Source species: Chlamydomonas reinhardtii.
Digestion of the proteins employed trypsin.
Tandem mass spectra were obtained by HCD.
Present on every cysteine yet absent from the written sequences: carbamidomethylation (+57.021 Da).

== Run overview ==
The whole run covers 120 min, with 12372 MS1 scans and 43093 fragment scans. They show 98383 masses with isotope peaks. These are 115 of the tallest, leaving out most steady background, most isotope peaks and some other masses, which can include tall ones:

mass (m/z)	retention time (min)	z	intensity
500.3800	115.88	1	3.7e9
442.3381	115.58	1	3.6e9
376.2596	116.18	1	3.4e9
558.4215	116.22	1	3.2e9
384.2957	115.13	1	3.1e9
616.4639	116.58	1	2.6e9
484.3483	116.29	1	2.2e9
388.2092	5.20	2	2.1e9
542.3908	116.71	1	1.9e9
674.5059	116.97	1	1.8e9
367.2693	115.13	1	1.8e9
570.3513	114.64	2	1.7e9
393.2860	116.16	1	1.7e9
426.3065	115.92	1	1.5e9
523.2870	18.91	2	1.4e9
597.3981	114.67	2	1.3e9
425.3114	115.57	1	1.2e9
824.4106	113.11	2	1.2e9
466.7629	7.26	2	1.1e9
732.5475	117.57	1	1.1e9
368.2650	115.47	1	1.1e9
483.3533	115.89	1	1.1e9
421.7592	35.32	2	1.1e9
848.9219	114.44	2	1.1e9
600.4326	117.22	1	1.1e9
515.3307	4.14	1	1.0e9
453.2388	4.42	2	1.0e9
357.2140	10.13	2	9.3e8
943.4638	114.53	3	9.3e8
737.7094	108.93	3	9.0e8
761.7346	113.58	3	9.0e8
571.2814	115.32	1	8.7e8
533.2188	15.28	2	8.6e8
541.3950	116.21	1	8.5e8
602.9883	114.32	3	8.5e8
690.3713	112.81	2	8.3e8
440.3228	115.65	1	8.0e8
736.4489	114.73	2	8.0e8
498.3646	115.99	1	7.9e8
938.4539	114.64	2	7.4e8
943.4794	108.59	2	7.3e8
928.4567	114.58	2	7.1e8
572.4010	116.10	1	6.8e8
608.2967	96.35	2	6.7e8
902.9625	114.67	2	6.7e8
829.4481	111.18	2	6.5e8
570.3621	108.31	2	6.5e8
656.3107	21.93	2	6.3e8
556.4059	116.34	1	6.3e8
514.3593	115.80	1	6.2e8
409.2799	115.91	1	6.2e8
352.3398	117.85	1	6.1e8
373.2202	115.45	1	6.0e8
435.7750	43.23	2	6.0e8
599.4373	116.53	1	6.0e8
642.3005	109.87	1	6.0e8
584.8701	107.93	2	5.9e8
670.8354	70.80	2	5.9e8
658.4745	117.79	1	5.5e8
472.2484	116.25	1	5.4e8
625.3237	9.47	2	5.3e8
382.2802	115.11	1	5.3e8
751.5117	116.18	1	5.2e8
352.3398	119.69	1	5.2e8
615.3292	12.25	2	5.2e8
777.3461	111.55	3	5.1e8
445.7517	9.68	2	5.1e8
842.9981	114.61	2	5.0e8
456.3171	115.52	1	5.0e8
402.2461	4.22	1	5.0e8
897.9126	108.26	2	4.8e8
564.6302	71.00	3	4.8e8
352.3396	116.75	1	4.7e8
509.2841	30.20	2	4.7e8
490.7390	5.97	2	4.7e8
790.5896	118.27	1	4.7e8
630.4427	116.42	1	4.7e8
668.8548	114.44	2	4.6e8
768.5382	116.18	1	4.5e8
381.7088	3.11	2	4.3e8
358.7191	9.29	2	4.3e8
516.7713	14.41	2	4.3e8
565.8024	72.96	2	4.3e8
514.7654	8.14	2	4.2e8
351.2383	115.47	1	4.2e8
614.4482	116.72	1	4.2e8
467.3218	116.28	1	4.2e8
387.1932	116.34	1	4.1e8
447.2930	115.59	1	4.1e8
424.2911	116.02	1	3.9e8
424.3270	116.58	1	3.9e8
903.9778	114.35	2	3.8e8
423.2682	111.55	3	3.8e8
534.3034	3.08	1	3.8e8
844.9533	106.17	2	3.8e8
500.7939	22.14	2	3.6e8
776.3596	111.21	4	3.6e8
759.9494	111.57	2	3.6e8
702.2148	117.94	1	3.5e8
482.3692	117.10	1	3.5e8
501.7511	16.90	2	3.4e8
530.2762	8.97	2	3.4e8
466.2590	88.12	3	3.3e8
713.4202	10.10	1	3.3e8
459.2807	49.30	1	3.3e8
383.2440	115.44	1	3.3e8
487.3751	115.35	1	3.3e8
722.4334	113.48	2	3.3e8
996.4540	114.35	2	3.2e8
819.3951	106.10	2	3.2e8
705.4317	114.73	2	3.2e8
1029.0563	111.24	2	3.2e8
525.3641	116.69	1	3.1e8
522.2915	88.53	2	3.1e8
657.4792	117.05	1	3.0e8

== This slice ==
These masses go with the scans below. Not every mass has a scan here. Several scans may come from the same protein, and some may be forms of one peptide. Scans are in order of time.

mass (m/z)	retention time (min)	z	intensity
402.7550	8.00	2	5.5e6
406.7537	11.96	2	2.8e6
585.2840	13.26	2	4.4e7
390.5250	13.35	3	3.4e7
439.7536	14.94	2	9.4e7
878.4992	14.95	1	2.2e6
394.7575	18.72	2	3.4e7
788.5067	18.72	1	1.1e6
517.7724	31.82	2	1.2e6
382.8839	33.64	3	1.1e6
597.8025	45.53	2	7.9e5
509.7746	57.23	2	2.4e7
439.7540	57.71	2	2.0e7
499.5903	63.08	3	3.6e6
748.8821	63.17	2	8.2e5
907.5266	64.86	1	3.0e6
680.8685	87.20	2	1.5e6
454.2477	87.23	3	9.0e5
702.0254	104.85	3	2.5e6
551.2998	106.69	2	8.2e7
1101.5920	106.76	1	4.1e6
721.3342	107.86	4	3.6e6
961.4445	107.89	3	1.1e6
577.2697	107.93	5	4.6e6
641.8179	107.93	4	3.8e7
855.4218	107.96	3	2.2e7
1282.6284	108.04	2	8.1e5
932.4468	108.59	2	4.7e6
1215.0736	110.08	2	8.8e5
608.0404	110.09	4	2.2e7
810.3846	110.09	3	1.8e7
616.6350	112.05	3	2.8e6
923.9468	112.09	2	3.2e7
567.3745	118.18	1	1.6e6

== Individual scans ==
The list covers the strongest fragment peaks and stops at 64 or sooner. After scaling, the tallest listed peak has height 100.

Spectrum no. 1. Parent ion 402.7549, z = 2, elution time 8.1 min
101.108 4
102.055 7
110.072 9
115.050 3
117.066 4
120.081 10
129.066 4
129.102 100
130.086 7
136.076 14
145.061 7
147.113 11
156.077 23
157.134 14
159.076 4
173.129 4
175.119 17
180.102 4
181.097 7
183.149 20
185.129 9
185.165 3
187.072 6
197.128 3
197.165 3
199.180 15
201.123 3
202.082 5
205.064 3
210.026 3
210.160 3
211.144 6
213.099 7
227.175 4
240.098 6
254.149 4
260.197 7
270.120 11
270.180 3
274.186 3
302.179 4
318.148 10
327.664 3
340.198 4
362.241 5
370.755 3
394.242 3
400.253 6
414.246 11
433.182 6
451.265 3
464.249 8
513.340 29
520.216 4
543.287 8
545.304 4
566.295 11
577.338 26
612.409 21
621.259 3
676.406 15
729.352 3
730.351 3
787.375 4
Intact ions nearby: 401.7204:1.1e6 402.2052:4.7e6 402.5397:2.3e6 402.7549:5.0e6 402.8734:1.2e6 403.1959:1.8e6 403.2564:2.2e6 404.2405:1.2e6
What each peak is: a1 101.108 | y1-H2O 129.102 | y1-NH3 130.086 | y1 147.113 | b2-H2O 210.160 | b2-NH3 211.144 | y2 260.197 | parent-CH4SO++ 370.755 | parent-NH3++ 394.242 | y4-CH4SO 400.253 | y4 464.249 | y5-CH4SO 513.340 | y5 577.338 | y6-CH4SO 612.409 | y6 676.406
Top candidate: KVLGM(+15.99)LK
Chance of being right: 99%
Other contenders: none close
From: Fungal lipase-type domain-containing protein (CHLRE_09g390615v5, A0A2K3DE56)

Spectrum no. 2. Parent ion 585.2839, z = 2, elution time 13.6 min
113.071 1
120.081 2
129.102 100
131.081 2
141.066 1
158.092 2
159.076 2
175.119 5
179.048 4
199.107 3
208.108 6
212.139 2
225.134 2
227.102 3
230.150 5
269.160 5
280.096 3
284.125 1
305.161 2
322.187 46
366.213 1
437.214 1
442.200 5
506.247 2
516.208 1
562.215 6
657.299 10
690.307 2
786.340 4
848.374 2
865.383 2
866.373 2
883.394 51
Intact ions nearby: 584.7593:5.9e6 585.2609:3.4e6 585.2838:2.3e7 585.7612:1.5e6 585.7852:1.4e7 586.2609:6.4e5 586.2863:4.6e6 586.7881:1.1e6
What each peak is: imm(F) 120.081 | a2 131.081 | b2-H2O 141.066 | y1-NH3 158.092 | b2 159.076 | y1 175.119 | internal PE-CO 199.107 | internal TK-H2O 212.139 | internal PE 227.102 | internal TK 230.150 | b3-H2O 269.160 | internal PEG 284.125 | y2-NH3 305.161 | y2 322.187 | b4-H2O 366.213 | y3 437.214 | y7++ 442.200 | y8++ 506.247 | internal PEGYD 562.215 | y5 657.299 | y6 786.340 | b8 848.374 | y7-H2O 865.383 | y7-NH3 866.373 | y7 883.394
Top candidate: GTKPEGYDFR
Chance of being right: 99%
Other contenders: none close
From: Fungal lipase-type domain-containing protein (CHLRE_09g390615v5, A0A2K3DE56)

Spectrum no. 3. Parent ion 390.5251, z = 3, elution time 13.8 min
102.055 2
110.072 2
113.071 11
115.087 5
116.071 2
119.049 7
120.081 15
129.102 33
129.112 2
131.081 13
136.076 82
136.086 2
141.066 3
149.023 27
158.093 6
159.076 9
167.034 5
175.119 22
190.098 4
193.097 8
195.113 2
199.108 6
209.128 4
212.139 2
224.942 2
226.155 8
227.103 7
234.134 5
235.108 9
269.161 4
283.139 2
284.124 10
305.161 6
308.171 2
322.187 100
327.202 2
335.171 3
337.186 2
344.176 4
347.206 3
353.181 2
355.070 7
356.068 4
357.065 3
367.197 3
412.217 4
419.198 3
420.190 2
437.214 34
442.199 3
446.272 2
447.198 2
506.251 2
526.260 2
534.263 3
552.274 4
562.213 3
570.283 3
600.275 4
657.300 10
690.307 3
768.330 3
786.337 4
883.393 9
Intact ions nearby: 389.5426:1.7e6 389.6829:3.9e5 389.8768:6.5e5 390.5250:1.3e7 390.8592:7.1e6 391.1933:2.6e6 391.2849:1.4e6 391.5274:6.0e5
The same neutral mass as scan 2, at another charge and at about the same time. Shared peaks include scan 2's y1, y2, y3, y5, y6, y7, y7++ and y8++.
What each peak is: imm(E) 102.055 | imm(F) 120.081 | imm(R) 129.112 | a2 131.081 | imm(Y) 136.076 | b2-H2O 141.066 | y1-NH3 158.093 | b2 159.076 | y1 175.119 | internal PE-CO 199.108 | internal KP 226.155 | internal PE 227.103 | b3-H2O 269.161 | internal PEG 284.124 | y2-NH3 305.161 | y2 322.187 | internal TKP 327.202 | b4-NH3 367.197 | internal KPEG 412.217 | y3-H2O 419.198 | y3-NH3 420.190 | y3 437.214 | y7++ 442.199 | y8++ 506.251 | b6-H2O 552.274 | internal PEGYD 562.213 | b6 570.283 | y4 600.275 | y5 657.300 | y6-H2O 768.330 | y6 786.337 | y7 883.393
Top candidate: GTKPEGYDFR
Chance of being right: 99%
Other contenders: none close
From: Fungal lipase-type domain-containing protein (CHLRE_09g390615v5, A0A2K3DE56)

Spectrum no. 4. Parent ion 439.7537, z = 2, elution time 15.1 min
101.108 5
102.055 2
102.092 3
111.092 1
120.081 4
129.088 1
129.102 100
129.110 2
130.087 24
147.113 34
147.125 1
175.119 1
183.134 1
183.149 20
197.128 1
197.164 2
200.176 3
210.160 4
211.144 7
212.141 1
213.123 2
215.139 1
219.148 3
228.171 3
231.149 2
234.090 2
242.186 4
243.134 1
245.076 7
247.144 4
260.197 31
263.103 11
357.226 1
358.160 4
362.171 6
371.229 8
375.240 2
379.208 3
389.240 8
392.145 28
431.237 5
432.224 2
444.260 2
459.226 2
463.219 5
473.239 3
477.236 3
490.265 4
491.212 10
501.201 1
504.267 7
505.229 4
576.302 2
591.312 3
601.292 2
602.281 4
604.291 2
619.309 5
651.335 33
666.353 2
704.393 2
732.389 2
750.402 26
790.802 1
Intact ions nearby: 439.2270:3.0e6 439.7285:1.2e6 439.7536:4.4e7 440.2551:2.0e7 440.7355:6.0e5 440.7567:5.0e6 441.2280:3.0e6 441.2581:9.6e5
What each peak is: a1 101.108 | imm(E) 102.055 | imm(F) 120.081 | y1-H2O 129.102 | y1-NH3 130.087 | y1 147.113 | a2 200.176 | b2-H2O 210.160 | b2-NH3 211.144 | internal EI-CO 215.139 | internal VF-CO 219.148 | b2 228.171 | y2-H2O 242.186 | internal EI 243.134 | internal DE 245.076 | internal VF 247.144 | y2 260.197 | internal FD 263.103 | b3-H2O 357.226 | internal DEI 358.160 | internal VFD 362.171 | y3-H2O 371.229 | b3 375.240 | y3 389.240 | internal FDE 392.145 | parent-NH3++ 431.237 | b4-NH3 473.239 | b4 490.265 | internal VFDE 491.212 | y4 504.267 | internal FDEI 505.229 | a5 591.312 | b5-H2O 601.292 | b5-NH3 602.281 | b5 619.309 | y5 651.335 | a6 704.393 | b6 732.389 | y6 750.402
Top candidate: KVFDEIK
Chance of being right: 99%
Other contenders: none close
From: Fungal lipase-type domain-containing protein (CHLRE_09g390615v5, A0A2K3DE56)

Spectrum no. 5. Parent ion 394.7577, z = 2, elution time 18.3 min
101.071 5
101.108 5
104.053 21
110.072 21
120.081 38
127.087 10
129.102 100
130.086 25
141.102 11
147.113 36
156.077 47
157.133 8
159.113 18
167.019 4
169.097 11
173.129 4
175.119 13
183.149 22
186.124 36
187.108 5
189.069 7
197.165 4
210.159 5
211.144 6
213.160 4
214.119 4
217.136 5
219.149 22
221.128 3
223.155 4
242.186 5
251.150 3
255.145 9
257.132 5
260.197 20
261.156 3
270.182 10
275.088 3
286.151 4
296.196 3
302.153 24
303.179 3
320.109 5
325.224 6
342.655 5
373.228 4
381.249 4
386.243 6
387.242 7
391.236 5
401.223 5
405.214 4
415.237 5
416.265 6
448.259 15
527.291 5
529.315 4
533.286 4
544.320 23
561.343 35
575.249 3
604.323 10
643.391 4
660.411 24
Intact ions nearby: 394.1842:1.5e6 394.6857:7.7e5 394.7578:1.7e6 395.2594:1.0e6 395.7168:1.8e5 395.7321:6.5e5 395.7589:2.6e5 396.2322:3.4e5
Compared with scan 1, this peptide measures about 15.99 Da lighter. Shared peaks include scan 1's y1 and y2. Shifted by that mass: scan 1's y4 to 448.259, y5 to 561.343, y6 to 660.411.
What each peak is: a1 101.108 | imm(M) 104.053 | y1-H2O 129.102 | y1-NH3 130.086 | y1 147.113 | b2-H2O 210.159 | b2-NH3 211.144 | y2-H2O 242.186 | y2 260.197 | internal VLG 270.182 | internal LGM 302.153 | y3-H2O 373.228 | b4-NH3 381.249 | parent-NH3++ 386.243 | y3 391.236 | internal VLGM 401.223 | internal LGML 415.237 | y4 448.259 | b5 529.315 | y5-NH3 544.320 | y5 561.343 | y6-NH3 643.391 | y6 660.411
Top candidate: KVLGMLK
Chance of being right: 99%
Other contenders: none close
From: Fungal lipase-type domain-containing protein (CHLRE_09g390615v5, A0A2K3DE56)

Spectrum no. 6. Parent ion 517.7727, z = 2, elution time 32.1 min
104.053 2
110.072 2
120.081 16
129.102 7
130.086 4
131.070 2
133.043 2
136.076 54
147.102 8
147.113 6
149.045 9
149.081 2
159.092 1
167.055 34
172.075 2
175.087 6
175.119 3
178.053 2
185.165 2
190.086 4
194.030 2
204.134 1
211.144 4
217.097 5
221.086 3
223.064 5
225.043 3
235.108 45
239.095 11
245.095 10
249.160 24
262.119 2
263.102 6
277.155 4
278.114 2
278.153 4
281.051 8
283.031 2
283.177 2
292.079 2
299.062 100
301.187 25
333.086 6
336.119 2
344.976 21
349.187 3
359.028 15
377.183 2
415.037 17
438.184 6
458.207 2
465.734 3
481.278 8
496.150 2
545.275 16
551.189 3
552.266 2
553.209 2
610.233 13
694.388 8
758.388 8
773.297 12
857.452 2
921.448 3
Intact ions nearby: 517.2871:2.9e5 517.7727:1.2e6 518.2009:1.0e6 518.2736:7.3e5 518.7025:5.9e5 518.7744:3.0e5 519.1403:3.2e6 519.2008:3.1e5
What each peak is: imm(M) 104.053 | y1-H2O 129.102 | y1-NH3 130.086 | imm(Y) 136.076 | y1 147.113 | y2 204.134 | a2 249.160 | b2 277.155 | internal YGG 278.114 | y3-H2O 283.177 | y3 301.187 | internal YGGV 377.183 | y5-CH4SO 481.278 | y5 545.275 | y8-CH4SO 694.388 | y8 758.388 | y9-CH4SO 857.452 | y9 921.448
Top candidate: IYGGVPM(+15.99)PGK
Chance of being right: 99%
Other contenders: none close
From: Fungal lipase-type domain-containing protein (CHLRE_09g390615v5, A0A2K3DE56)
Likely also present: DFYGDCMK/2 at m/z 518.20, with b2 263.102 | y2 278.153 | y3 438.184 | y4 553.209 | y5 610.233 | y6 773.297

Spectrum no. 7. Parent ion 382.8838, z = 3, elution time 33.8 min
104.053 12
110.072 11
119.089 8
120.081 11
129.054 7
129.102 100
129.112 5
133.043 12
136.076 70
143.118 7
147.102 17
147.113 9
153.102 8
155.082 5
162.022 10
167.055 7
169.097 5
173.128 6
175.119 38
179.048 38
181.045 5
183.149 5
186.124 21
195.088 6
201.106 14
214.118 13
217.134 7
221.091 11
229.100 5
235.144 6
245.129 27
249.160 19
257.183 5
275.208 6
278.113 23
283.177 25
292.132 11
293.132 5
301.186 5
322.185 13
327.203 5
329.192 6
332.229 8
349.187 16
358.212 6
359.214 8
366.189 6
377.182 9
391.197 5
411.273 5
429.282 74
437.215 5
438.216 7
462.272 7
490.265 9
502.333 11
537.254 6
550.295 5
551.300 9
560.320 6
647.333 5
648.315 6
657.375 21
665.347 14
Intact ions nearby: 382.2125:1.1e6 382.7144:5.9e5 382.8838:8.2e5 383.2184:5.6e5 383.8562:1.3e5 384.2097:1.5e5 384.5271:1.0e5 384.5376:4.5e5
What each peak is: imm(M) 104.053 | y1-H2O 129.102 | imm(Y) 136.076 | y1 147.113 | internal GGV 214.118 | a2 249.160 | y2 275.208 | internal YGG 278.113 | internal PGK 283.177 | y6++ 329.192 | y3 332.229 | internal YGGV 377.182 | b4 391.197 | y4-H2O 411.273 | y4 429.282 | a5 462.272 | b5 490.265 | y5 560.320 | y6 657.375
Top candidate: IYGGVPMPGKK
Chance of being right: 99%
Other contenders: none close
From: Fungal lipase-type domain-containing protein (CHLRE_09g390615v5, A0A2K3DE56)

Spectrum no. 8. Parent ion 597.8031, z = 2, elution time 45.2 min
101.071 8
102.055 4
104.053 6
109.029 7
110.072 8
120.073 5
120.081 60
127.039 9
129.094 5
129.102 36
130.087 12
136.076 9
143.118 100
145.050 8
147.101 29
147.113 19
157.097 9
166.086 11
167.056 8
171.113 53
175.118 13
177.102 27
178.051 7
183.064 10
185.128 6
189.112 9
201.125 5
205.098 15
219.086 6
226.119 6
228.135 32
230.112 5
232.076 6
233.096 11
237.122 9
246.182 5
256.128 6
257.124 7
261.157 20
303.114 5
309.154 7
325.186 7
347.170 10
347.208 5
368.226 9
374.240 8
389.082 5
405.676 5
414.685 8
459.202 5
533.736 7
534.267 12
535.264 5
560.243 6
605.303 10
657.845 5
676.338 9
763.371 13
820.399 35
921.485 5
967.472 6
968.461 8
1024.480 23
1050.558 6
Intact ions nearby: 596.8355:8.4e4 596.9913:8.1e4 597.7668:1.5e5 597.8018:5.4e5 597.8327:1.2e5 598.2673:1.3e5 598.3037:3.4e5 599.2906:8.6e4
What each peak is: imm(F) 120.081 | y1-H2O 129.102 | y1-NH3 130.087 | a2 143.118 | y1 147.113 | internal VG 157.097 | b2 171.113 | internal GF-CO 177.102 | internal GF 205.098 | b3 228.135 | internal SAA 230.112 | internal AC 232.076 | y2 261.157 | internal AAC 303.114 | y3 374.240 | internal ACIN 459.202 | y4 534.267 | y5 605.303 | y6 676.338 | y7 763.371 | y8 820.399 | y9 967.472 | y10 1024.480
Top candidate: AVGFGSAACINK
Chance of being right: 99%
Other contenders: none close
From: Fungal lipase-type domain-containing protein (CHLRE_09g390615v5, A0A2K3DE56)

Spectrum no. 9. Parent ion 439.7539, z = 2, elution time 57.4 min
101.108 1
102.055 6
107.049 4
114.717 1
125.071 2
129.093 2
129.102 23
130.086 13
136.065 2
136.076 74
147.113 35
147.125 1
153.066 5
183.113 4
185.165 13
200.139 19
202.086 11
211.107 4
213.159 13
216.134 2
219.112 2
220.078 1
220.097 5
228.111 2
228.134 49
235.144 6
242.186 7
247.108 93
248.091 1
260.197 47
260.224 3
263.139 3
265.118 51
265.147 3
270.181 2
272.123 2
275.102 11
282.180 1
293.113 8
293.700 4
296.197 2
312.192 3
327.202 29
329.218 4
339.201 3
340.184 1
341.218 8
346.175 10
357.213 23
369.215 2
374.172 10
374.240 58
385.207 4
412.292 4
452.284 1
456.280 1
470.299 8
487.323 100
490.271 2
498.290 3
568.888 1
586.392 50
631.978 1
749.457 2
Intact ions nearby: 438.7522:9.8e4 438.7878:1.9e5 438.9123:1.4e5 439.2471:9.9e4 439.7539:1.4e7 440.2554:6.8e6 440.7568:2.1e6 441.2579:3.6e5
What each peak is: imm(K) 101.108 | a1 102.055 | y1-H2O 129.102 | y1-NH3 130.086 | imm(Y) 136.076 | y1 147.113 | internal VL-CO 185.165 | internal LN-CO 200.139 | internal VL 213.159 | internal LN 228.134 | internal YV-CO 235.144 | y2-H2O 242.186 | y2 260.197 | internal YV 263.139 | a2 265.118 | b2-H2O 275.102 | b2 293.113 | y5++ 293.700 | internal VLN 327.202 | internal LNL 341.218 | y3-NH3 357.213 | b3-H2O 374.172 | y3 374.240 | y4-NH3 470.299 | y4 487.323 | y5 586.392 | y6 749.457
Top candidate: EYVLNLK
Chance of being right: 99%
Other contenders: none close
From: Fungal lipase-type domain-containing protein (CHLRE_09g390615v5, A0A2K3DE56)

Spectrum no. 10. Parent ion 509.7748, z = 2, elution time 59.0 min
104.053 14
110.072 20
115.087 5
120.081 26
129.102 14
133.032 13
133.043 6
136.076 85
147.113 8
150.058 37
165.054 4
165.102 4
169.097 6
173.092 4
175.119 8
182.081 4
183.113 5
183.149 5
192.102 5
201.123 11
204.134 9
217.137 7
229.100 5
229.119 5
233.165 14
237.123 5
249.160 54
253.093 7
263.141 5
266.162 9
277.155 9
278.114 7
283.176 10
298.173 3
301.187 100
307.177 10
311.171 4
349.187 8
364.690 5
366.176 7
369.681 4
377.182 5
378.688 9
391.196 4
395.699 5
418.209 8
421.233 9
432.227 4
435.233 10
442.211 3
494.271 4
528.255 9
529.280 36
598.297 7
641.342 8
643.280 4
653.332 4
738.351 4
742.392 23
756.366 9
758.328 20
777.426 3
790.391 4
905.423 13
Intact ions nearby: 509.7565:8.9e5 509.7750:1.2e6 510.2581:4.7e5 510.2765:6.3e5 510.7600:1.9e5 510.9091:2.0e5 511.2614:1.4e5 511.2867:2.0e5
Compared with scan 6, this peptide measures about 16.00 Da lighter. Recurring here: that scan's b2, y1, y2 and y3. Moved by the same mass: that scan's y5 to 529.280, y8 to 742.392.
What each peak is: imm(M) 104.053 | y1-H2O 129.102 | imm(Y) 136.076 | y1 147.113 | y2 204.134 | internal PM 229.100 | a2 249.160 | b2 277.155 | internal YGG 278.114 | y3-H2O 283.176 | y3 301.187 | internal GGVP 311.171 | internal YGGV 377.182 | b4 391.196 | y4 432.227 | y5 529.280 | y8 742.392
Top candidate: IYGGVPMPGK
Chance of being right: 99%
Other contenders: none close
From: Fungal lipase-type domain-containing protein (CHLRE_09g390615v5, A0A2K3DE56)

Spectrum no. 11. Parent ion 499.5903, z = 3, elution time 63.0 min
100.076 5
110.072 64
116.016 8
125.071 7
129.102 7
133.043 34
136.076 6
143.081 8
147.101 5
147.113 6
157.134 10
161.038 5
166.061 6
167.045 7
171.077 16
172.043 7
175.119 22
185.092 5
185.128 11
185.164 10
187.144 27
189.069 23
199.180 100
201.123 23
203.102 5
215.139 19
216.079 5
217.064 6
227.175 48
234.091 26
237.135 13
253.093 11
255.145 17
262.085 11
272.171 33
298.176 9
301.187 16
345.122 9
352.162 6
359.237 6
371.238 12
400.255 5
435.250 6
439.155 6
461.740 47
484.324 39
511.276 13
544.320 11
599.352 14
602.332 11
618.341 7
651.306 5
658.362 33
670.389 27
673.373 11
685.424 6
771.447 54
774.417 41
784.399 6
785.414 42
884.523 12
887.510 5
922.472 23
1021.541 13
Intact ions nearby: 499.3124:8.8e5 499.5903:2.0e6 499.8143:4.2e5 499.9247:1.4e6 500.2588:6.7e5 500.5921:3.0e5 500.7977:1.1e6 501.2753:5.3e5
What each peak is: imm(H) 110.072 | a1 133.043 | y1 175.119 | internal TT-H2O 185.092 | internal TI-CO 187.144 | internal TT 203.102 | internal TI 215.139 | a2 234.091 | internal VH 237.135 | internal HD 253.093 | y2-NH3 255.145 | b2 262.085 | y2 272.171 | b3-H2O 345.122 | internal VHD 352.162 | y3 371.238 | internal HDAD 439.155 | y8++ 461.740 | y4 484.324 | y9++ 511.276 | y5 599.352 | y11++ 618.341 | y6 670.389 | y7 785.414 | y8 922.472 | y9 1021.541
Top candidate: CTTIVHDADLVPR
Chance of being right: 99%
Other contenders: none close
From: Fungal lipase-type domain-containing protein (CHLRE_09g390615v5, A0A2K3DE56)

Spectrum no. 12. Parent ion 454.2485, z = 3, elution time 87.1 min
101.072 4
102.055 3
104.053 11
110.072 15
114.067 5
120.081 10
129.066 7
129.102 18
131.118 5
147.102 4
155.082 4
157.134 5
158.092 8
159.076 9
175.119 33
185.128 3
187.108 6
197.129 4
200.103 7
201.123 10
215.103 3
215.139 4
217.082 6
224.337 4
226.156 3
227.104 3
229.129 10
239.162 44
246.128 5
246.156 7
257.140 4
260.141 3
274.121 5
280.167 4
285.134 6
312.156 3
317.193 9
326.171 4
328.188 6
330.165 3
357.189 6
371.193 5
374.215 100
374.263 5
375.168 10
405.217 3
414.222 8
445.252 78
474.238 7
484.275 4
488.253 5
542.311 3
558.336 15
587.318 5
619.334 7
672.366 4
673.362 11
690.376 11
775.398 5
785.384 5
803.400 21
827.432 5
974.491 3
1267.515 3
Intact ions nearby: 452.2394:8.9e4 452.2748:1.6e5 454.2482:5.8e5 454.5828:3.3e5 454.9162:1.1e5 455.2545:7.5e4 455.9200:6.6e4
What each peak is: internal AG-CO 101.072 | imm(M) 104.053 | internal AG 129.066 | internal LA-CO 157.134 | y1-NH3 158.092 | y1 175.119 | internal LA 185.128 | internal DV-CO 187.108 | internal LT-H2O 197.129 | internal AGA 200.103 | internal DV 215.103 | internal LT 215.139 | internal TD 217.082 | y2-NH3 229.129 | y2 246.156 | b2 260.141 | internal LTD-H2O 312.156 | y3 317.193 | internal DVL 328.188 | internal LTD 330.165 | y4-NH3 357.189 | y4 374.215 | b3 375.168 | y5 445.252 | b4 474.238 | y6 558.336 | b5 587.318 | y7 673.362 | a7 775.398 | b7-H2O 785.384 | b7 803.400
Top candidate: MKDVLTDLAGAAR
Chance of being right: 98%
Other contenders: none close
From: Fungal lipase-type domain-containing protein (CHLRE_09g390615v5, A0A2K3DE56)

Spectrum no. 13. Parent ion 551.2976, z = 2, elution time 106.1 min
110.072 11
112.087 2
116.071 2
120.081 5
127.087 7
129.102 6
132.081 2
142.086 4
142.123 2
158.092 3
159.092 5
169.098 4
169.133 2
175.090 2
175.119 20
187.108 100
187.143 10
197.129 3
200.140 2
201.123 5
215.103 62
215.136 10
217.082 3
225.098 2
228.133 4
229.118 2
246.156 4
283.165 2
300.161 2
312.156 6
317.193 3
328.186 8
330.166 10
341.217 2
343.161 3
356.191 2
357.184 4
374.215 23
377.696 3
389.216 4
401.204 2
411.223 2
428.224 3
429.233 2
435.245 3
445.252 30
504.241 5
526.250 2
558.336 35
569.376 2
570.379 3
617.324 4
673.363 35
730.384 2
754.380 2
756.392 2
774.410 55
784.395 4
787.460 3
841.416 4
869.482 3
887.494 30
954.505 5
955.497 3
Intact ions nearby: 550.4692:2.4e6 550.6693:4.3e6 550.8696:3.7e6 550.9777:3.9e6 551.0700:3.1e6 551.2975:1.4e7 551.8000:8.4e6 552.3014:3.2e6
Relative to scan 12, the neutral mass is about 259.14 Da lighter. Shared peaks include that scan's y1, y2, y3, y4, y5, y6 and y7.
What each peak is: imm(R-NH3) 112.087 | y1-NH3 158.092 | y1 175.119 | a2 187.108 | internal DL-CO 201.123 | b2 215.103 | internal TD 217.082 | internal DL 229.118 | y2 246.156 | internal LTD-H2O 312.156 | y3 317.193 | b3 328.186 | internal LTD 330.166 | y4-NH3 357.184 | y4 374.215 | internal TDLA 401.204 | b4-H2O 411.223 | y5-NH3 428.224 | b4 429.233 | y9-H2O++ 435.245 | y5 445.252 | b5-H2O 526.250 | y6 558.336 | y7 673.363 | y8-H2O 756.392 | y8 774.410 | y9-H2O 869.482 | y9 887.494
Top candidate: DVLTDLAGAAR
Chance of being right: 99%
Other contenders: none close
From: Fungal lipase-type domain-containing protein (CHLRE_09g390615v5, A0A2K3DE56)

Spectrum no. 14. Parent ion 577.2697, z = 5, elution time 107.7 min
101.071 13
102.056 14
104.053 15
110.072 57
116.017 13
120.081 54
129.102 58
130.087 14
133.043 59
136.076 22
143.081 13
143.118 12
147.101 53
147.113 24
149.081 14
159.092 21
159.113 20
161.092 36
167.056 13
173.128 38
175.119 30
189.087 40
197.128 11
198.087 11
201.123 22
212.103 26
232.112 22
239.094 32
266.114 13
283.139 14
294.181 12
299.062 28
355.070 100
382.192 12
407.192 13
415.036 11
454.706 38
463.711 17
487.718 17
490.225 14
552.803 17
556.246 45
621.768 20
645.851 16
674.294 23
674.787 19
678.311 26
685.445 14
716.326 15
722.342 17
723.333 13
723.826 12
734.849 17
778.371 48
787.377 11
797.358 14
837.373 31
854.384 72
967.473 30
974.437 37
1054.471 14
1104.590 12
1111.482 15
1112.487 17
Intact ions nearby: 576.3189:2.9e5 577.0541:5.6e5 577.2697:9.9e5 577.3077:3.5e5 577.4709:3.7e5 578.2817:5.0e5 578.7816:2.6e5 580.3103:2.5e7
What each peak is: imm(E) 102.056 | imm(M) 104.053 | imm(H) 110.072 | imm(F) 120.081 | a1 133.043 | y1 175.119 | a2 232.112 | internal LMH 382.192 | b10-H2O++ 454.706 | b10++ 463.711 | y8++ 487.718 | b11-H2O++ 490.225 | y9++ 556.246 | y10++ 621.768 | y11++ 678.311 | y6 722.342 | y12++ 734.849 | y13++ 778.371 | y7 837.373 | y8 974.437 | b12 1054.471 | y9 1111.482 | y9 M+1 1112.487
Top candidate: CVGHSLGGGTAGCLSILMHHDEEFAAR
Chance of being right: 90%
Other contenders: none close
From: Fungal lipase-type domain-containing protein (CHLRE_09g390615v5, A0A2K3DE56)

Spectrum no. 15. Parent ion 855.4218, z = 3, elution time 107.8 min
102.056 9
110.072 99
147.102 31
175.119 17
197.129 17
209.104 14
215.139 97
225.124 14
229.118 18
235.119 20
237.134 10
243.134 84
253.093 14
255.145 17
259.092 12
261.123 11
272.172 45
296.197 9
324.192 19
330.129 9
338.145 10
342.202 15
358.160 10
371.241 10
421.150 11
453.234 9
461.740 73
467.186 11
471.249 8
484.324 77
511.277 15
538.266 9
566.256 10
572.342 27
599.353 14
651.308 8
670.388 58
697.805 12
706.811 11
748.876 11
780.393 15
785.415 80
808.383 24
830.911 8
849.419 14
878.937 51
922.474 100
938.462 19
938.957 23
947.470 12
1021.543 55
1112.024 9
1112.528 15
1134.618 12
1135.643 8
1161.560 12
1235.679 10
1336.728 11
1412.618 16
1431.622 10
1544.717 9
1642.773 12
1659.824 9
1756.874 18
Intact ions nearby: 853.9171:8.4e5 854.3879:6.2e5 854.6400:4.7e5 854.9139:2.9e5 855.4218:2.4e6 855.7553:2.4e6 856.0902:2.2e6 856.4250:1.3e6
Compared with scan 11, this peptide measures about 1067.49 Da heavier. Recurring here: that scan's y4, y5, y6, y7, y8, y8++, y9 and y9++.
What each peak is: a1 102.056 | imm(H) 110.072 | y1 175.119 | internal VP 197.129 | internal AH 209.104 | a2 215.139 | b2-H2O 225.124 | internal VE 229.118 | internal HP 235.119 | internal VH 237.134 | b2 243.134 | internal HD 253.093 | y2-NH3 255.145 | internal EE 259.092 | internal PY 261.123 | y2 272.172 | b3-H2O 324.192 | internal EEA 330.129 | internal EAH 338.145 | b3 342.202 | internal VEE 358.160 | y3 371.241 | b4-H2O 453.234 | y8++ 461.740 | internal EEAH 467.186 | b4 471.249 | y4 484.324 | y9++ 511.277 | y5 599.353 | y6 670.388 | b12-H2O++ 706.811 | y13++ 748.876 | a7 780.393 | y7 785.415 | b7 808.383 | parent-H2O+++ 849.419 | y15++ 878.937 | y8 922.474 | y16-H2O++ 938.462 | y16-NH3++ 938.957 | y16++ 947.470 | y9 1021.543 | y19++ 1112.024 | y19++ M+1 1112.528 | y10 1134.618 | y20++ 1161.560 | y11 1235.679 | y12 1336.728 | b12-H2O 1412.618 | b14 1642.773 | y14 1659.824 | y15 1756.874
Top candidate: ELVEEAHPYCTTIVHDADLVPR
Chance of being right: 99%
Other contenders: none close
From: Fungal lipase-type domain-containing protein (CHLRE_09g390615v5, A0A2K3DE56)

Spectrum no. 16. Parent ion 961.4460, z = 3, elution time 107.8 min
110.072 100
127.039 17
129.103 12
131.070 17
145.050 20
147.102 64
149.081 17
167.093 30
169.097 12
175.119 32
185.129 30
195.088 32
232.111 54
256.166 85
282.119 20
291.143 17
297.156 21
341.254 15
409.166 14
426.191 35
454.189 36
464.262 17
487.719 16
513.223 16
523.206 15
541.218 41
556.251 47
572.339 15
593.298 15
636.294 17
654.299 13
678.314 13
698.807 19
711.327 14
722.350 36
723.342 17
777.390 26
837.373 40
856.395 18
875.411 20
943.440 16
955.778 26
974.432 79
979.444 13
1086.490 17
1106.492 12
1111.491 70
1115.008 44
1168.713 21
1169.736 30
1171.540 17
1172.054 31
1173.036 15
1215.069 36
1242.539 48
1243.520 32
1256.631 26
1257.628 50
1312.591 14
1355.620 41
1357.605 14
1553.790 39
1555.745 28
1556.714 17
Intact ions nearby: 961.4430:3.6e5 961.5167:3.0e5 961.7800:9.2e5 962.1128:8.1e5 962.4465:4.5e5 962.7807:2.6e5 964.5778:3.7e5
Same neutral mass as scan 14, at another charge and at about the same time. The peaks in common include that scan's y1, y6, y7, y8, y8++, y9, y9++ and y11++.
What each peak is: imm(H) 110.072 | internal GH-CO 167.093 | y1 175.119 | internal GH 195.088 | a2 232.111 | internal GHS 282.119 | y5++ 297.156 | a4 426.191 | b4 454.189 | y4 464.262 | y8++ 487.719 | a5 513.223 | b5-H2O 523.206 | b5 541.218 | y9++ 556.251 | y5 593.298 | b6-H2O 636.294 | b6 654.299 | y11++ 678.314 | b15-H2O++ 698.807 | b7 711.327 | y6 722.350 | y7 837.373 | y16++ 943.440 | parent-NH3+++ 955.778 | y8 974.432 | b11-H2O 979.444 | y20++ 1086.490 | y21-NH3++ 1106.492 | y9 1111.491 | y21++ 1115.008 | y22++ 1171.540 | y23++ 1215.069 | y10 1242.539 | y11 1355.620 | y13 1555.745
Top candidate: CVGHSLGGGTAGCLSILMHHDEEFAAR
Chance of being right: 99%
Other contenders: none close
From: Fungal lipase-type domain-containing protein (CHLRE_09g390615v5, A0A2K3DE56)

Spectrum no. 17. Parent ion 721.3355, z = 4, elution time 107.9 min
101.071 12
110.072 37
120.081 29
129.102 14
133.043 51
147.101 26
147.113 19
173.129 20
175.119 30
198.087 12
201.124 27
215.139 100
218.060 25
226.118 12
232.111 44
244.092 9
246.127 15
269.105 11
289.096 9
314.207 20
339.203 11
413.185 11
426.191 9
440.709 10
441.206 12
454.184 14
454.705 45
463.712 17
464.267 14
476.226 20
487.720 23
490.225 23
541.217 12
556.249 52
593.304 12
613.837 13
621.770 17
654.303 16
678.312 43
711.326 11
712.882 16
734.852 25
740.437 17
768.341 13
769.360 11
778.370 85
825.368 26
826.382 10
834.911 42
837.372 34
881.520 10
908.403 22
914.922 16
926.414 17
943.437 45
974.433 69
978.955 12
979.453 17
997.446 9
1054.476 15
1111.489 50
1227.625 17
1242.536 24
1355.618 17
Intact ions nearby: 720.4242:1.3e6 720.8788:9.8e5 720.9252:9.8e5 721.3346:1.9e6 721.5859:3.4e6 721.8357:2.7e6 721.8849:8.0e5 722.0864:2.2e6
The same neutral mass as scan 14, at another charge and at about the same time. The peaks in common include scan 14's y8, y8++, y9, y9++, y10++, y11++, y12++ and y13++.
What each peak is: imm(H) 110.072 | imm(F) 120.081 | a1 133.043 | internal SL-CO 173.129 | y1 175.119 | internal SL 201.124 | internal GC 218.060 | a2 232.111 | internal MH 269.105 | internal AGC 289.096 | internal LSI 314.207 | b9++ 413.185 | a4 426.191 | b4 454.184 | b10-H2O++ 454.705 | b10++ 463.712 | y8++ 487.720 | b11-H2O++ 490.225 | b5 541.217 | y9++ 556.249 | y5 593.304 | y10++ 621.770 | b6 654.303 | y11++ 678.312 | b7 711.326 | y12++ 734.852 | b8 768.341 | y13-H2O++ 769.360 | y13++ 778.370 | b9 825.368 | y14++ 834.911 | y7 837.372 | b10-H2O 908.403 | y15++ 914.922 | b10 926.414 | y16++ 943.437 | y8 974.433 | y17++ 978.955 | y17++ M+1 979.453 | b11 997.446 | b12 1054.476 | y9 1111.489 | y10 1242.536 | y11 1355.618
Top candidate: CVGHSLGGGTAGCLSILMHHDEEFAAR
Chance of being right: 99%
Other contenders: none close
From: Fungal lipase-type domain-containing protein (CHLRE_09g390615v5, A0A2K3DE56)

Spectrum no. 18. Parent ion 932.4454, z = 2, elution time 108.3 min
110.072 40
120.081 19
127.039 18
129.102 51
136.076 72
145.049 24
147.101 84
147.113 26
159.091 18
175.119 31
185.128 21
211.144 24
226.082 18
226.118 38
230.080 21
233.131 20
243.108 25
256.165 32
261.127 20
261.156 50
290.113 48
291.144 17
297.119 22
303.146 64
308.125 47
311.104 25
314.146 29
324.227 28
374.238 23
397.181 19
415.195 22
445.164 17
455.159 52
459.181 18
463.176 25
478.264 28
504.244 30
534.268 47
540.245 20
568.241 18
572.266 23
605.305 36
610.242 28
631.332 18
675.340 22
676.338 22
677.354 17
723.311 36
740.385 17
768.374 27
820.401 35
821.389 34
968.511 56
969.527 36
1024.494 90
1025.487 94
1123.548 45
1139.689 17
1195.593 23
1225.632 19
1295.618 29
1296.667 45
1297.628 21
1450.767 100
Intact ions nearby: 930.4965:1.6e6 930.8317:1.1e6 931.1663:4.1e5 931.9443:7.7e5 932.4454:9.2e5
What each peak is: imm(F) 120.081 | y1-H2O 129.102 | imm(Y) 136.076 | y1 147.113 | y2 261.156 | b3-H2O 290.113 | b3 308.125 | y3 374.238 | b4 455.159 | y10-NH3++ 504.244 | y4 534.268 | a5 540.245 | b5 568.241 | y5 605.305 | y6 676.338 | y8 820.401 | b8-H2O 821.389 | y10 1024.494 | b10-H2O 1025.487 | y11 1123.548 | y13 1295.618
Top candidate: GSYM(+15.99)ITAVGFGSAACINK selected as M+1
Chance of being right: 99%
Other contenders: none close
From: Fungal lipase-type domain-containing protein (CHLRE_09g390615v5, A0A2K3DE56)

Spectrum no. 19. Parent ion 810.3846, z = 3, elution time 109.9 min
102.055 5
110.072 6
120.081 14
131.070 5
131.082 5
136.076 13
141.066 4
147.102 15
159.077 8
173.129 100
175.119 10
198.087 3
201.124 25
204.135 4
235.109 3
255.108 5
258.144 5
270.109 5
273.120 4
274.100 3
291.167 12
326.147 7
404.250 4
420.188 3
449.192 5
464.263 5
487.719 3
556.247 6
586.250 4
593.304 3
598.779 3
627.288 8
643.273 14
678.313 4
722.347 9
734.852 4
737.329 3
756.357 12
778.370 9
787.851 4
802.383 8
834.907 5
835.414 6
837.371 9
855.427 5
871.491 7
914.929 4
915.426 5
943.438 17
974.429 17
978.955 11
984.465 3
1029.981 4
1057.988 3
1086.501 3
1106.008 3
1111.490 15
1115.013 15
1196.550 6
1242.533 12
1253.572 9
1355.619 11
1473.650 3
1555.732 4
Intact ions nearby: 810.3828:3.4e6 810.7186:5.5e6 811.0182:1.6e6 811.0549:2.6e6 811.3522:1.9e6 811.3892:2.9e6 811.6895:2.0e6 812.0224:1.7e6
Against scan 14, the neutral mass is about 453.18 Da lighter. Shared peaks include that scan's y7, y8, y8++, y9, y9++, y11++, y12++ and y13++.
What each peak is: imm(E) 102.055 | imm(H) 110.072 | imm(F) 120.081 | internal GT-CO 131.082 | internal GT-H2O 141.066 | internal GT 159.077 | a2 173.129 | y1 175.119 | b2 201.124 | b3 258.144 | internal GGGT 273.120 | y4 464.263 | y8++ 487.719 | y9++ 556.247 | y5 593.304 | y11++ 678.313 | y6 722.347 | y12++ 734.852 | y13++ 778.370 | y14++ 834.907 | y14++ M+1 835.414 | y7 837.371 | y15++ 914.929 | y15++ M+1 915.426 | y16++ 943.438 | y8 974.429 | y17++ 978.955 | y19++ 1057.988 | y20++ 1086.501 | y21-H2O++ 1106.008 | y9 1111.490 | y21++ 1115.013 | y10 1242.533 | y11 1355.619 | y13 1555.732
Top candidate: SLGGGTAGCLSILMHHDEEFAAR
Chance of being right: 99%
Other contenders: none close
From: Fungal lipase-type domain-containing protein (CHLRE_09g390615v5, A0A2K3DE56)

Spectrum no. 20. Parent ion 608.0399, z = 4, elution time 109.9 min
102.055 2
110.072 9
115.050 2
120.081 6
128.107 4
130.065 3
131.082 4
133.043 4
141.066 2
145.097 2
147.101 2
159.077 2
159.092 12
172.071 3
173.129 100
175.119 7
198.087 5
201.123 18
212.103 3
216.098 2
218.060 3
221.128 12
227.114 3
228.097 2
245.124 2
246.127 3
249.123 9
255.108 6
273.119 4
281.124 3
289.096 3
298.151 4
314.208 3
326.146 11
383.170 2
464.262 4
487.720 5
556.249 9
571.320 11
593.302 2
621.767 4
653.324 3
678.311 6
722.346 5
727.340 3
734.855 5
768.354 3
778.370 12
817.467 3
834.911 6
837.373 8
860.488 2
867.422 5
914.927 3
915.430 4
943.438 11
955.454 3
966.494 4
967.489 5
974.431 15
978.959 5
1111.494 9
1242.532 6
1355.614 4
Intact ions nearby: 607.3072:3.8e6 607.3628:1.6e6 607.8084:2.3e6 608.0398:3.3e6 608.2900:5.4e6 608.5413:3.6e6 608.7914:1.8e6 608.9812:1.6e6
The same neutral mass as scan 19, at another charge and at about the same time. Shared peaks include that scan's y11, y11++, y12++, y13++, y14++, y15++, y16++ and y17++.
What each peak is: imm(E) 102.055 | imm(H) 110.072 | internal GG 115.050 | imm(F) 120.081 | internal GT-CO 131.082 | imm(C(cam)) 133.043 | internal GT-H2O 141.066 | internal GT 159.077 | internal GGG 172.071 | a2 173.129 | y1 175.119 | internal GGT-H2O 198.087 | b2 201.123 | internal GGT 216.098 | internal GC 218.060 | internal GGGT 273.119 | internal AGC 289.096 | internal LSI 314.208 | y4 464.262 | y8++ 487.720 | y9++ 556.249 | y5 593.302 | y10++ 621.767 | y11++ 678.311 | y6 722.346 | y12++ 734.855 | y13++ 778.370 | y14++ 834.911 | y7 837.373 | y15++ 914.927 | y15++ M+1 915.430 | y16++ 943.438 | y8 974.431 | y17++ 978.959 | y9 1111.494 | y10 1242.532 | y11 1355.614
Top candidate: SLGGGTAGCLSILMHHDEEFAAR
Chance of being right: 99%
Other contenders: none close
From: Fungal lipase-type domain-containing protein (CHLRE_09g390615v5, A0A2K3DE56)

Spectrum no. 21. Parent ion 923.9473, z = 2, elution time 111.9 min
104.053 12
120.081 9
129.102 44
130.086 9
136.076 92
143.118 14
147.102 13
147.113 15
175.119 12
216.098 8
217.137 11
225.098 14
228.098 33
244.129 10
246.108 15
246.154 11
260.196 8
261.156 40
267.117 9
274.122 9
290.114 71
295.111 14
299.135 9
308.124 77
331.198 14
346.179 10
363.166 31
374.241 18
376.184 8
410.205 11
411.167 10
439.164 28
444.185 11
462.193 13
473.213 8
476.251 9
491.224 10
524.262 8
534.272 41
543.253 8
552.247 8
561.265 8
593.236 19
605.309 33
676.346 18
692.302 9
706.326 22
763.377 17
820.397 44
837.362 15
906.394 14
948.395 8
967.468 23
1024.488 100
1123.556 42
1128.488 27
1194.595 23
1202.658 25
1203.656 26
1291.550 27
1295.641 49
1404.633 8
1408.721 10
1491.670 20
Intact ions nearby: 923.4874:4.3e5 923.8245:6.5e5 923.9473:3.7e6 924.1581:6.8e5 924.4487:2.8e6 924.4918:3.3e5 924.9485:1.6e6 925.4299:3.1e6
Relative to scan 8, this peptide measures about 652.29 Da heavier. The peaks in common include scan 8's y3, y4, y5, y6, y7, y8, y9 and y10.
What each peak is: imm(M) 104.053 | imm(F) 120.081 | y1-H2O 129.102 | y1-NH3 130.086 | imm(Y) 136.076 | y1 147.113 | internal GSA 216.098 | y2-NH3 244.129 | y2 261.156 | internal YM-CO 267.117 | internal CI 274.122 | b3-H2O 290.114 | internal YM 295.111 | b3 308.124 | internal MIT 346.179 | internal FGSA 363.166 | y3 374.241 | a4 411.167 | b4 439.164 | y4 534.272 | b5 552.247 | y5 605.309 | y6 676.346 | b7-H2O 706.326 | y7 763.377 | y8 820.397 | y9 967.468 | y10 1024.488 | y11 1123.556 | y12 1194.595 | y13 1295.641 | y14 1408.721
Top candidate: GSYMITAVGFGSAACINK
Chance of being right: 99%
Other contenders: none close
From: Fungal lipase-type domain-containing protein (CHLRE_09g390615v5, A0A2K3DE56)

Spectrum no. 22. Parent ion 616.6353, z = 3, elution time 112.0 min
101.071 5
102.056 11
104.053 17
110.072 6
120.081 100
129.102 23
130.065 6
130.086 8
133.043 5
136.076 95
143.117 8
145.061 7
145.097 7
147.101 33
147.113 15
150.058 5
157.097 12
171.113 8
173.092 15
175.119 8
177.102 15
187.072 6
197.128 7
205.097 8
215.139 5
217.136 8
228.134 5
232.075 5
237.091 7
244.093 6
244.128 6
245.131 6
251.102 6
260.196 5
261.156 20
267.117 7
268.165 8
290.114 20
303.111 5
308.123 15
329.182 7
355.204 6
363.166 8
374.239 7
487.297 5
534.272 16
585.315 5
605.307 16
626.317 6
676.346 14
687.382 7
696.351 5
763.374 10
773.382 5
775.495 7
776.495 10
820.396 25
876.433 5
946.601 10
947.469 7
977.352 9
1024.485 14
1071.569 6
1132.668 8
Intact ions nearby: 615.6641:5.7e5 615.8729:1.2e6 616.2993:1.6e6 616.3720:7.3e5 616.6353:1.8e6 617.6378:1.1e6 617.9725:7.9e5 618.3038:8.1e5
What each peak is: imm(M) 104.053 | imm(F) 120.081 | y1-H2O 129.102 | y1-NH3 130.086 | imm(C(cam)) 133.043 | imm(Y) 136.076 | internal AV-CO 143.117 | b2 145.061 | internal TA-CO 145.097 | y1 147.113 | internal VG 157.097 | internal AV 171.113 | internal TA 173.092 | internal GF-CO 177.102 | internal IT-H2O 197.128 | internal GF 205.097 | internal IT 215.139 | internal MI-CO 217.136 | internal IN 228.134 | internal AC 232.075 | y2-NH3 244.128 | internal MI 245.131 | internal SY 251.102 | y2 261.156 | b3-H2O 290.114 | internal AAC 303.111 | b3 308.123 | internal TAVG 329.182 | internal FGSA 363.166 | y3 374.239 | y4 534.272 | y5 605.307 | y6 676.346 | y14-NH3++ 696.351 | y7 763.374 | y8 820.396 | y10 1024.485
Top candidate: GSYMITAVGFGSAACINK selected as M+1
Chance of being right: 99%
Other contenders: none close
From: Fungal lipase-type domain-containing protein (CHLRE_09g390615v5, A0A2K3DE56)

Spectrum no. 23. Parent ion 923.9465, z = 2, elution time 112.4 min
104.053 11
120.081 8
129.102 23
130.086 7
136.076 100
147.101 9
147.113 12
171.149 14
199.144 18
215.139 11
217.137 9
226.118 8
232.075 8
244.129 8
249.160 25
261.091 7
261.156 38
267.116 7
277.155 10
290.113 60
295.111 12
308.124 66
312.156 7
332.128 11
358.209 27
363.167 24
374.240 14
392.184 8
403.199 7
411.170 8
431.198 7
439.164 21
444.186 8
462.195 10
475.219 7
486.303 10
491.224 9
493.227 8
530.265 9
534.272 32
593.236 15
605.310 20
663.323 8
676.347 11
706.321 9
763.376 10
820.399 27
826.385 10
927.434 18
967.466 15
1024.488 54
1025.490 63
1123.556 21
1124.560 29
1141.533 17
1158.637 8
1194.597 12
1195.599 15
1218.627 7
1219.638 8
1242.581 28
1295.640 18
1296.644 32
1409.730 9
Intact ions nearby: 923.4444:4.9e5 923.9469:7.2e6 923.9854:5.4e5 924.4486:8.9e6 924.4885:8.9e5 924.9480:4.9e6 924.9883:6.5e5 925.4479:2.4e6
Same precursor as scan 21. Recurring here: scan 21's y6, y7, y8, y9, y10, y11, y12 and y13.
What each peak is: imm(M) 104.053 | imm(F) 120.081 | y1-H2O 129.102 | y1-NH3 130.086 | imm(Y) 136.076 | y1 147.113 | internal IT 215.139 | internal AC 232.075 | y2-NH3 244.129 | y2 261.156 | internal YM-CO 267.116 | b3-H2O 290.113 | internal YM 295.111 | b3 308.124 | internal FGSA 363.167 | y3 374.240 | a4 411.170 | b4 439.164 | y4 534.272 | y5 605.310 | y6 676.347 | b7-H2O 706.321 | y7 763.376 | y8 820.399 | y9 967.466 | y10 1024.488 | y10 M+1 1025.490 | y11 1123.556 | y11 M+1 1124.560 | y12 1194.597 | y12 M+1 1195.599 | b13 1242.581 | y13 1295.640
Top candidate: GSYMITAVGFGSAACINK
Chance of being right: 99%
Other contenders: none close
From: Fungal lipase-type domain-containing protein (CHLRE_09g390615v5, A0A2K3DE56)

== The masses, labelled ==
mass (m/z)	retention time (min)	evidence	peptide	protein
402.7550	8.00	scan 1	KVLGM(+15.99)LK	Fungal lipase-type domain-containing protein (A0A2K3DE56)
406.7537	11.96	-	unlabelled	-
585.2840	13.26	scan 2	GTKPEGYDFR	Fungal lipase-type domain-containing protein (A0A2K3DE56)
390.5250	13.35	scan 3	GTKPEGYDFR	Fungal lipase-type domain-containing protein (A0A2K3DE56)
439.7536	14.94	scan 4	KVFDEIK	Fungal lipase-type domain-containing protein (A0A2K3DE56)
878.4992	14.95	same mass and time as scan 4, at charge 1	KVFDEIK	Fungal lipase-type domain-containing protein (A0A2K3DE56)
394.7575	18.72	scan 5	KVLGMLK	Fungal lipase-type domain-containing protein (A0A2K3DE56)
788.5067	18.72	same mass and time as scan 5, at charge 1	KVLGMLK	Fungal lipase-type domain-containing protein (A0A2K3DE56)
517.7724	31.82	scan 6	IYGGVPM(+15.99)PGK	Fungal lipase-type domain-containing protein (A0A2K3DE56)
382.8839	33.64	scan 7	IYGGVPMPGKK	Fungal lipase-type domain-containing protein (A0A2K3DE56)
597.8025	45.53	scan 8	AVGFGSAACINK	Fungal lipase-type domain-containing protein (A0A2K3DE56)
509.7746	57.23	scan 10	IYGGVPMPGK	Fungal lipase-type domain-containing protein (A0A2K3DE56)
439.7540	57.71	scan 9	EYVLNLK	Fungal lipase-type domain-containing protein (A0A2K3DE56)
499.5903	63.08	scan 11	CTTIVHDADLVPR	Fungal lipase-type domain-containing protein (A0A2K3DE56)
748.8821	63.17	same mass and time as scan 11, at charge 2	CTTIVHDADLVPR	Fungal lipase-type domain-containing protein (A0A2K3DE56)
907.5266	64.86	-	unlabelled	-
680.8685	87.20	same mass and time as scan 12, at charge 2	MKDVLTDLAGAAR	Fungal lipase-type domain-containing protein (A0A2K3DE56)
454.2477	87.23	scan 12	MKDVLTDLAGAAR	Fungal lipase-type domain-containing protein (A0A2K3DE56)
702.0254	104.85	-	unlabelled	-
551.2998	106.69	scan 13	DVLTDLAGAAR	Fungal lipase-type domain-containing protein (A0A2K3DE56)
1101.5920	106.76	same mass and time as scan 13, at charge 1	DVLTDLAGAAR	Fungal lipase-type domain-containing protein (A0A2K3DE56)
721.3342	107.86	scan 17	CVGHSLGGGTAGCLSILMHHDEEFAAR	Fungal lipase-type domain-containing protein (A0A2K3DE56)
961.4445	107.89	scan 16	CVGHSLGGGTAGCLSILMHHDEEFAAR	Fungal lipase-type domain-containing protein (A0A2K3DE56)
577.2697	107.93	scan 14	CVGHSLGGGTAGCLSILMHHDEEFAAR	Fungal lipase-type domain-containing protein (A0A2K3DE56)
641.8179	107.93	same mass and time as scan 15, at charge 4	ELVEEAHPYCTTIVHDADLVPR	Fungal lipase-type domain-containing protein (A0A2K3DE56)
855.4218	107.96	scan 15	ELVEEAHPYCTTIVHDADLVPR	Fungal lipase-type domain-containing protein (A0A2K3DE56)
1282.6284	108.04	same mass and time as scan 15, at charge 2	ELVEEAHPYCTTIVHDADLVPR	Fungal lipase-type domain-containing protein (A0A2K3DE56)
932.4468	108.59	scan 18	GSYM(+15.99)ITAVGFGSAACINK selected as M+1	Fungal lipase-type domain-containing protein (A0A2K3DE56)
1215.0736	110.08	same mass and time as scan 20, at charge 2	SLGGGTAGCLSILMHHDEEFAAR	Fungal lipase-type domain-containing protein (A0A2K3DE56)
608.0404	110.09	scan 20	SLGGGTAGCLSILMHHDEEFAAR	Fungal lipase-type domain-containing protein (A0A2K3DE56)
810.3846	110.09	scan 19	SLGGGTAGCLSILMHHDEEFAAR	Fungal lipase-type domain-containing protein (A0A2K3DE56)
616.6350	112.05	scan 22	GSYMITAVGFGSAACINK selected as M+1	Fungal lipase-type domain-containing protein (A0A2K3DE56)
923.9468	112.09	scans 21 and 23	GSYMITAVGFGSAACINK	Fungal lipase-type domain-containing protein (A0A2K3DE56)
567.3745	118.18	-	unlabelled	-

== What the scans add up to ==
- Scans 1, 2, 3, 4, 5, 6, 7, 8, 9, 10, 11, 12, 13, 14, 15, 16, 17, 18, 19, 20, 21, 22 and 23: 14 peptides of Fungal lipase-type domain-containing protein (CHLRE_09g390615v5, A0A2K3DE56). These scans cover residues 204-216, 233-246, 256-293, 296-335 and 368-384 of its 483 residues.